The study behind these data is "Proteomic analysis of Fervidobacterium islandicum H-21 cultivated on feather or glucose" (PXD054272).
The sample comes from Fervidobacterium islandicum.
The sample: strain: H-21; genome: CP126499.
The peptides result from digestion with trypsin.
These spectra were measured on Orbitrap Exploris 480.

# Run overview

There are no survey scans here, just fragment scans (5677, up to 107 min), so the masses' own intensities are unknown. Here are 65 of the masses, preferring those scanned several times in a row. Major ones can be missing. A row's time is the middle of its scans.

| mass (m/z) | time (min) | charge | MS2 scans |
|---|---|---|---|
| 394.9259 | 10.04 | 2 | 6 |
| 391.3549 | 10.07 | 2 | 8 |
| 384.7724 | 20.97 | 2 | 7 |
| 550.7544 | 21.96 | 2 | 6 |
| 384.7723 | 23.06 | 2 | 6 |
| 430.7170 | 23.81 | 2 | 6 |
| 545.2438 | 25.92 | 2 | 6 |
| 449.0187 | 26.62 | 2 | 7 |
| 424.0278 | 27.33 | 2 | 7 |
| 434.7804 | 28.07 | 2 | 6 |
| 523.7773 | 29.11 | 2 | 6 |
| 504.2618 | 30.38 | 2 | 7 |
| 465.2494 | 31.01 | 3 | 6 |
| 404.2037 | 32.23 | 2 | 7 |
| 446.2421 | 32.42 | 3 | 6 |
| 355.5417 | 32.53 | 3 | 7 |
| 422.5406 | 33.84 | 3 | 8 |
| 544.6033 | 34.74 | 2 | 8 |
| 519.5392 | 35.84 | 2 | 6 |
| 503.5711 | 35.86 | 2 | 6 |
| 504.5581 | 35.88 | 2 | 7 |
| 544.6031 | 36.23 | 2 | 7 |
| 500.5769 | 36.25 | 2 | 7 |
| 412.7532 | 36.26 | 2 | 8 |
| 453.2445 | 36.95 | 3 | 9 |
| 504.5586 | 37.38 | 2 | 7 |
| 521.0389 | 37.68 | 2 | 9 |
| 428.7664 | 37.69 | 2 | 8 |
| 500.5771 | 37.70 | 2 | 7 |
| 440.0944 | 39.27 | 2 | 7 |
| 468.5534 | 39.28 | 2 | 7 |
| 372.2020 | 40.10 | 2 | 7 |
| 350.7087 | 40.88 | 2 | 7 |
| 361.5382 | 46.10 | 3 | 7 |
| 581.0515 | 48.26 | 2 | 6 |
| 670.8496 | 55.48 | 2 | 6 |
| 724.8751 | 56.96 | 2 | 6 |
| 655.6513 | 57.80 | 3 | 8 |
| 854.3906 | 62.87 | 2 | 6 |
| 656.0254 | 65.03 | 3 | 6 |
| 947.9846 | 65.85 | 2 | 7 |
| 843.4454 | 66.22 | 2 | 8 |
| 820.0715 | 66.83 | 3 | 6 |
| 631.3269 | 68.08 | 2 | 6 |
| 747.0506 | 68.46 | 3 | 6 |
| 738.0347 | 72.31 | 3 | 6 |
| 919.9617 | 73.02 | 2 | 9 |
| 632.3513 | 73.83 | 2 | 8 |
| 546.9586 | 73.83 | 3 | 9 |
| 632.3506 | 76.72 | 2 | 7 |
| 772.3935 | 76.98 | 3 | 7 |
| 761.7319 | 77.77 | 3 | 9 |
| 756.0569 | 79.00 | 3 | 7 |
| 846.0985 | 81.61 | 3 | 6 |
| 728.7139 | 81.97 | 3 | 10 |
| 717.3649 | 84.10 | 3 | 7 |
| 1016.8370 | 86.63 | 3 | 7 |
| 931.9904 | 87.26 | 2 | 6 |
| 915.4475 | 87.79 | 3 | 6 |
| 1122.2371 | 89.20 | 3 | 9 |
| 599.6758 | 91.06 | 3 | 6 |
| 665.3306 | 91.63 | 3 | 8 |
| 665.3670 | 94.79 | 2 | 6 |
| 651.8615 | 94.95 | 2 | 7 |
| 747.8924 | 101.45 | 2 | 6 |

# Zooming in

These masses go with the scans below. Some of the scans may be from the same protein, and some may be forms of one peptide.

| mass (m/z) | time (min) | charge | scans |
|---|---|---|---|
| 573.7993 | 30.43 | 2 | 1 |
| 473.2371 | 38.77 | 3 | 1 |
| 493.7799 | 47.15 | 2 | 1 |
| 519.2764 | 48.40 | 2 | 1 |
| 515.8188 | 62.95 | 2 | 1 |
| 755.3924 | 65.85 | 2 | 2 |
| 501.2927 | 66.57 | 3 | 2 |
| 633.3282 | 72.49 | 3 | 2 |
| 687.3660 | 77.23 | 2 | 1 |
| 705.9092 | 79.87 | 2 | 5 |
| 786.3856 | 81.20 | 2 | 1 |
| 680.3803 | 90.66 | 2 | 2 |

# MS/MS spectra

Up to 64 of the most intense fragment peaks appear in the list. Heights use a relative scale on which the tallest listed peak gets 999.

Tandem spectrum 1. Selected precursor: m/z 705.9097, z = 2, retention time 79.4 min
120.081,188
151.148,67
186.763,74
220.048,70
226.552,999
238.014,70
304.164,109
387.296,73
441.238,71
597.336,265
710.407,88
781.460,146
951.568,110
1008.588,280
Plausible peptides:
#1 VGFVGGIAIPPVER [very likely, 90%]
From: BMP family ABC transporter substrate-binding protein (NA23_00020, A0AAI8GC18)
Ions assigned:
120.081,imm F
304.164,b3
597.336,y5
710.407,y6
781.460,y7
951.568,y9
1008.588,b11

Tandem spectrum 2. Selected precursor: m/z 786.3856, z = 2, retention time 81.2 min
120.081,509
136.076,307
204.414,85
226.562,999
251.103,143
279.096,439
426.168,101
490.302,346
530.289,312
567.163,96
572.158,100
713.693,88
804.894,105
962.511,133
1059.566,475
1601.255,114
Plausible peptides:
#1 YDFSPTLEEPFVK [very likely, 90%]
From: Class II SORL domain-containing protein (NA23_02910, A0AAI8CLC0)
Ions assigned:
120.081,imm F
136.076,imm Y
251.103,a2
279.096,b2
426.168,b3
490.302,y4
530.289,y9(2+)
962.511,y8
1059.566,y9

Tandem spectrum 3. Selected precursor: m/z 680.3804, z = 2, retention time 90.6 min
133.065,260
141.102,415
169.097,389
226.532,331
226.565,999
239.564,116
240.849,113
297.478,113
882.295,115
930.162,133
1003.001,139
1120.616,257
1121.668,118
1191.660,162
Plausible peptides:
#1 APATFDELIALAK [toss-up, 60%]
From: Maltose ABC transporter substrate-binding protein (NA23_04865, A0AAI8CLR0), if the peptide is right
Ions assigned:
141.102,a2
169.097,b2
1120.616,y10
1191.660,y11

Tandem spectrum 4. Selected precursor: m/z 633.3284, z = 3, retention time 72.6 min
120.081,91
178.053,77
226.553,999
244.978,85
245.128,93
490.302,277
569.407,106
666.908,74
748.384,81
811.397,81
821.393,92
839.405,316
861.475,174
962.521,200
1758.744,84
Plausible peptides:
#1 IGRYDFSPTLEEPFVK [very likely, 90%]
From: Class II SORL domain-containing protein (NA23_02910, A0AAI8CLC0)
Ions assigned:
120.081,imm F
245.128,PF internal
490.302,y4
748.384,y6
821.393,b7-18
839.405,b7
861.475,y7
962.521,y8

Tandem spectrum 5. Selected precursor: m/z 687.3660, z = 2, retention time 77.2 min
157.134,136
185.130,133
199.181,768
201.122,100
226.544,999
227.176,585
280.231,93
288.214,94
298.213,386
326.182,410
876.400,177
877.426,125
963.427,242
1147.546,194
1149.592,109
Plausible peptides:
#1 LIALSYC[Carbamidomethyl]NIHGL [very likely, 90%]
From: Class II SORL domain-containing protein (NA23_02910, A0AAI8CLC0)
Ions assigned:
157.134,IA-28 internal
185.130,IA internal
199.181,a2
201.122,LS internal
227.176,b2
298.213,b3
326.182,y3
876.400,y7
963.427,y8
1147.546,y10

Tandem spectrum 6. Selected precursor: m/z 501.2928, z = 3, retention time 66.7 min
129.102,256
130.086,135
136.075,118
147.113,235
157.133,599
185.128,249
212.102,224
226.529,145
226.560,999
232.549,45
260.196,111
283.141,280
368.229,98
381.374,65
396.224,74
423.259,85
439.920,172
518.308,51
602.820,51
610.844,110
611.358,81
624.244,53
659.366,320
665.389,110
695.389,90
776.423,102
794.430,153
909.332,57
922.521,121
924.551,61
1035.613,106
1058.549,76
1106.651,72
Plausible peptides:
#1 LAPNALKELEYLK [near certain, 99%]
From: BMP family ABC transporter substrate-binding protein (NA23_00020, A0AAI8GC18)
Ions assigned:
129.102,y1-18
130.086,y1-17
136.075,imm Y
147.113,y1
157.133,a2
185.128,b2
212.102,PN internal
260.196,y2
283.141,APN internal
368.229,a4
396.224,b4
423.259,y3
439.920,y11(3+)
518.308,y8(2+)
610.844,y10(2+)
659.366,y11(2+)
665.389,y5
776.423,y6-18
794.430,y6
922.521,y7
1035.613,y8
1106.651,y9

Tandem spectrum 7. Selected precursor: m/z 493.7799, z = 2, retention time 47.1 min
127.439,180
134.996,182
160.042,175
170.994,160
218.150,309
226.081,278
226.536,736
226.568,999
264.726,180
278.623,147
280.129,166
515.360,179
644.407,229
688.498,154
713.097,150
Plausible peptides:
#1 ENVEALIAK [very likely, 90%]
From: Sugar-binding protein (NA23_09875, A0AAI8GE87)
Ions assigned:
218.150,y2
226.081,b2-18
515.360,y5
644.407,y6

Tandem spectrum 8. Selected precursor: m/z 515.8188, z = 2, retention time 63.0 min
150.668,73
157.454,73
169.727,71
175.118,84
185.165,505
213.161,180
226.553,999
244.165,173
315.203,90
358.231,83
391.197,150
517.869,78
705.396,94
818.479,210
Plausible peptides:
#1 LVLNYLAPK [near certain, 99%]
From: FecR domain-containing protein (NA23_00060, A0AAI8CJS5)
Ions assigned:
185.165,a2
213.161,b2
244.165,y2
315.203,y3
391.197,LNY internal
705.396,y6
818.479,y7

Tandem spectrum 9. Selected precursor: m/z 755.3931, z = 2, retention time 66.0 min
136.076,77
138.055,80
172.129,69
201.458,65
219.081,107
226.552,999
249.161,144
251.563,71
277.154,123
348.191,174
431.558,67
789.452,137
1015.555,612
Plausible peptides:
#1 LYAM[Oxidation]PEGAPYILR [very likely, 90%]
From: Class II SORL domain-containing protein (NA23_02910, A0AAI8CLC0)
Ions assigned:
136.076,imm Y
219.081,AM[Oxidation] internal
249.161,a2
277.154,b2
348.191,b3
789.452,y7
1015.555,y9

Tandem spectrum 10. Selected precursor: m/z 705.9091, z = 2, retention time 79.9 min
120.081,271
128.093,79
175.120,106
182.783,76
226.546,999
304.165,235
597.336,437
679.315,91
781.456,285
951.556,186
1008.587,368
Same precursor as scan 1 and at about the same time. Recurring here: scan 1's b3, b11, y5, y7 and y9.
Plausible peptides:
#1 VGFVGGIAIPPVER [very likely, 90%]
From: BMP family ABC transporter substrate-binding protein (NA23_00020, A0AAI8GC18)
Ions assigned:
120.081,imm F
175.120,y1
304.165,b3
597.336,y5
781.456,y7
951.556,y9
1008.587,b11

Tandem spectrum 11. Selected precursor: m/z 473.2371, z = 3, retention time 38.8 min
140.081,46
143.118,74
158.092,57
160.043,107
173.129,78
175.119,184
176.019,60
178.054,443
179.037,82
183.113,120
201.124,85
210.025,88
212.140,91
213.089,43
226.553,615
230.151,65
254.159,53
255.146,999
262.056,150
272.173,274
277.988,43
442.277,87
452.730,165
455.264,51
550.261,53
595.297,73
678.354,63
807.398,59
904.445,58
Plausible peptides:
#1 EVGLDPEKDYPR [near certain, 99%]
From: Extracellular solute-binding protein (NA23_07960, A0AAI8GDJ4)
Ions assigned:
158.092,y1-17
175.119,y1
201.124,a2
213.089,DP internal
254.159,y2-18
255.146,y2-17
272.173,y2
452.730,y7(2+)
550.261,y4
595.297,y10(2+)
678.354,y5
807.398,y6
904.445,y7

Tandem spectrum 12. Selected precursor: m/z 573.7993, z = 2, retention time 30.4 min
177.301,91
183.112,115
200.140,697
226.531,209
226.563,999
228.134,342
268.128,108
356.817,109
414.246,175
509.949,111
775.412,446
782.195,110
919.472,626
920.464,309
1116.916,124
Plausible peptides:
#1 NLGSPTYPAAR [very likely, 90%]
From: Extracellular solute-binding protein (NA23_07960, A0AAI8GDJ4)
Ions assigned:
200.140,a2
228.134,b2
268.128,b3-17
414.246,y4
775.412,y7
919.472,y9

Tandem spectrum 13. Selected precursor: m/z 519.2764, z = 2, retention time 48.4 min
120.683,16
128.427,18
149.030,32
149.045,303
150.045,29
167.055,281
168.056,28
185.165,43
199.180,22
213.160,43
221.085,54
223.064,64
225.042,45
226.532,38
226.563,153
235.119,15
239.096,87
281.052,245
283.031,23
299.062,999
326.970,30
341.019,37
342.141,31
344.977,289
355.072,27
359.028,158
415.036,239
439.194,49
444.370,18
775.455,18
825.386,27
Plausible peptides:
#1 VLIIC[Carbamidomethyl]PHDA [likely, 65%]
From: Sugar-binding protein (NA23_09875, A0AAI8GE87), if the peptide is right
Ions assigned:
185.165,a2
213.160,b2
342.141,y3
439.194,y4
825.386,y7

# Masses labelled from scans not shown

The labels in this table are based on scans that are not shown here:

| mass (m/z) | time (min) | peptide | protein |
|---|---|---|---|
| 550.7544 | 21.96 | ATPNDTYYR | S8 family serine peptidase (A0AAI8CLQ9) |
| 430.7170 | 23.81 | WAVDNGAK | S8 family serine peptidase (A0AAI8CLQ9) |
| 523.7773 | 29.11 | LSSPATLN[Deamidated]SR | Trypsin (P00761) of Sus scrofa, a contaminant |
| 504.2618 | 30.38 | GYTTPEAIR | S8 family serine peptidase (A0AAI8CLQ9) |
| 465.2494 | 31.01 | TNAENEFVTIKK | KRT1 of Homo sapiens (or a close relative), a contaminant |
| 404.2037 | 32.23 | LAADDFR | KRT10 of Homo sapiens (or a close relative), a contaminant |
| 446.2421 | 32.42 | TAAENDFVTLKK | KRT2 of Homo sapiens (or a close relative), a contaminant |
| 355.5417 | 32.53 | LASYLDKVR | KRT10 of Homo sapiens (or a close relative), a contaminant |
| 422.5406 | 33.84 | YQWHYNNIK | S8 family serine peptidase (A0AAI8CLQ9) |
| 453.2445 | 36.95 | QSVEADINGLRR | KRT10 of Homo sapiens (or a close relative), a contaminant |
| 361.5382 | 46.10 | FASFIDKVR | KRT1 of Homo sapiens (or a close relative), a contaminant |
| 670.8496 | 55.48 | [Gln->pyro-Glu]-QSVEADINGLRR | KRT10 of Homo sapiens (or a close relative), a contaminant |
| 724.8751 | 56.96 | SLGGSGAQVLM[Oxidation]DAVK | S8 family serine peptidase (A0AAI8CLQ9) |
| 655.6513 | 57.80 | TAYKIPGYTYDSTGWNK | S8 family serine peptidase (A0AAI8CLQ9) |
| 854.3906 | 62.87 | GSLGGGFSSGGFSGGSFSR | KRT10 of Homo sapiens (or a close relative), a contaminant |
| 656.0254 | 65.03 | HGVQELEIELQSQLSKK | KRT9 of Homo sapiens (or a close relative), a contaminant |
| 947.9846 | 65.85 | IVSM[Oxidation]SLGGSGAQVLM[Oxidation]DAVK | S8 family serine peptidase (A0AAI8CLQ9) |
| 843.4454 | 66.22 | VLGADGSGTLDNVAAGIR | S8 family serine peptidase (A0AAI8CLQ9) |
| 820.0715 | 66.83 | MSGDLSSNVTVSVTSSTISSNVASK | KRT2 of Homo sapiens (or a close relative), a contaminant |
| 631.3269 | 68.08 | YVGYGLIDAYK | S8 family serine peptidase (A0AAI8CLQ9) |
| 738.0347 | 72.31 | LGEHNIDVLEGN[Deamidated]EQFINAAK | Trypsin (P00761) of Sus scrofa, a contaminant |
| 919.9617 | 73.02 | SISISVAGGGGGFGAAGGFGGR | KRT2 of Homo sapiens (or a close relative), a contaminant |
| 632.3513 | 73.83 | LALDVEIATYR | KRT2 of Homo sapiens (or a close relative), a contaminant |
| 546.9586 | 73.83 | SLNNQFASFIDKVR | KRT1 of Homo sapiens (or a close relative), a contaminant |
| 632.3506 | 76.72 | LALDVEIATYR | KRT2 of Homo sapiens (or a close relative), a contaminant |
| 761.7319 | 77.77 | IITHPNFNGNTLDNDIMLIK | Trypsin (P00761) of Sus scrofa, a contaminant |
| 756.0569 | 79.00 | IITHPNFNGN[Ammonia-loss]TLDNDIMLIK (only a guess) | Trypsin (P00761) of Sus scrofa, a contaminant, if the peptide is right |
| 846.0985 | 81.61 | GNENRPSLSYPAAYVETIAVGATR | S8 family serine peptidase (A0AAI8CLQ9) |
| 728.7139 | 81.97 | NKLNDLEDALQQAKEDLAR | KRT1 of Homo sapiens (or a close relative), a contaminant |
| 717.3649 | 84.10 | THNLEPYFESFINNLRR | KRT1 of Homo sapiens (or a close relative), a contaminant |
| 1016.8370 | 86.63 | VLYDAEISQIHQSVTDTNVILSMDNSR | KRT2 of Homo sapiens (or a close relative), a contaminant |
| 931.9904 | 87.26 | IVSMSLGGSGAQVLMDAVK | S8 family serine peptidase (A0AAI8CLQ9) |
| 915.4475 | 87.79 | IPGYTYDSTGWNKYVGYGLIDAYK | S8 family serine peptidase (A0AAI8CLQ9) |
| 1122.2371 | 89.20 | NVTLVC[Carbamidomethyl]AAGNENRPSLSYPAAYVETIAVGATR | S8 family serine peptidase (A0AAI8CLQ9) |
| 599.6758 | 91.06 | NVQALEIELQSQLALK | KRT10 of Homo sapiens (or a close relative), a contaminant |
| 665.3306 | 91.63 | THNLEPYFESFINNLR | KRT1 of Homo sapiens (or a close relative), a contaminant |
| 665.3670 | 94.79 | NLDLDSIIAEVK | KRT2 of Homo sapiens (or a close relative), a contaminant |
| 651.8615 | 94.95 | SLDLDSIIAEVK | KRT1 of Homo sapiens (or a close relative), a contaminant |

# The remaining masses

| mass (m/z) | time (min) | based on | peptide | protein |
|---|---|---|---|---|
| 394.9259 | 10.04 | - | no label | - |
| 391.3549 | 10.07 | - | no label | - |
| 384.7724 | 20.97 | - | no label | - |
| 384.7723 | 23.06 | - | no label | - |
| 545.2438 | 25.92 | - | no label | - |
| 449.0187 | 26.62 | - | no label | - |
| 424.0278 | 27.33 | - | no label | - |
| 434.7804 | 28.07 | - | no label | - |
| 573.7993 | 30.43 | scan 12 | NLGSPTYPAAR | Extracellular solute-binding protein (A0AAI8GDJ4) |
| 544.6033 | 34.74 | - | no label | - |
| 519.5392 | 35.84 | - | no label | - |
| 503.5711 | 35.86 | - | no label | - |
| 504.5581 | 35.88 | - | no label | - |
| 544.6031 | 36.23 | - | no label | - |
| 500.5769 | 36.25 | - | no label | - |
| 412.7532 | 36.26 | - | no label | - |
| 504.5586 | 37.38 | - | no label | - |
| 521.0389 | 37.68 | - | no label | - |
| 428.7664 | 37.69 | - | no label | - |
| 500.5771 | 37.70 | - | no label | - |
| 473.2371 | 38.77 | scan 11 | EVGLDPEKDYPR | Extracellular solute-binding protein (A0AAI8GDJ4) |
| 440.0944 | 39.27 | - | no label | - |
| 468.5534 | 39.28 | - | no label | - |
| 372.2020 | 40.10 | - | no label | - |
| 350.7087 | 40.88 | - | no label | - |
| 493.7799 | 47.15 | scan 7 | ENVEALIAK | Sugar-binding protein (A0AAI8GE87) |
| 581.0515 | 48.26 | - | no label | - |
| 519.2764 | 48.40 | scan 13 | VLIIC[Carbamidomethyl]PHDA (uncertain) | Sugar-binding protein (A0AAI8GE87), if the peptide is right |
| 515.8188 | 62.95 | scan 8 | LVLNYLAPK | FecR domain-containing protein (A0AAI8CJS5) |
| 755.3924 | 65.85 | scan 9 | LYAM[Oxidation]PEGAPYILR | Class II SORL domain-containing protein (A0AAI8CLC0) |
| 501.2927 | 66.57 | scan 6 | LAPNALKELEYLK | BMP family ABC transporter substrate-binding protein (A0AAI8GC18) |
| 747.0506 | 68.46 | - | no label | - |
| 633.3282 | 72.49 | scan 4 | IGRYDFSPTLEEPFVK | Class II SORL domain-containing protein (A0AAI8CLC0) |
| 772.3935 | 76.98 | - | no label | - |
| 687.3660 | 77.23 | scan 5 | LIALSYC[Carbamidomethyl]NIHGL | Class II SORL domain-containing protein (A0AAI8CLC0) |
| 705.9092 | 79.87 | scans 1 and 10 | VGFVGGIAIPPVER | BMP family ABC transporter substrate-binding protein (A0AAI8GC18) |
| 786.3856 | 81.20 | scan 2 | YDFSPTLEEPFVK | Class II SORL domain-containing protein (A0AAI8CLC0) |
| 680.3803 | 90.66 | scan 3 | APATFDELIALAK (uncertain) | Maltose ABC transporter substrate-binding protein (A0AAI8CLR0), if the peptide is right |
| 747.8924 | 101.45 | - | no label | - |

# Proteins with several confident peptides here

- Scans 1, 6 and 10: 2 peptides of BMP family ABC transporter substrate-binding protein (NA23_00020, A0AAI8GC18). These scans cover residues 150-163 and 325-337 of its 366 residues.
- Scans 2, 4, 5 and 9: 4 peptides of Class II SORL domain-containing protein (NA23_02910, A0AAI8CLC0). These scans cover residues 57-85 and 96-107 of its 118 residues.
- Scans 11 and 12: 2 peptides of Extracellular solute-binding protein (NA23_07960, A0AAI8GDJ4). These scans cover residues 152-163 and 241-251 of its 421 residues.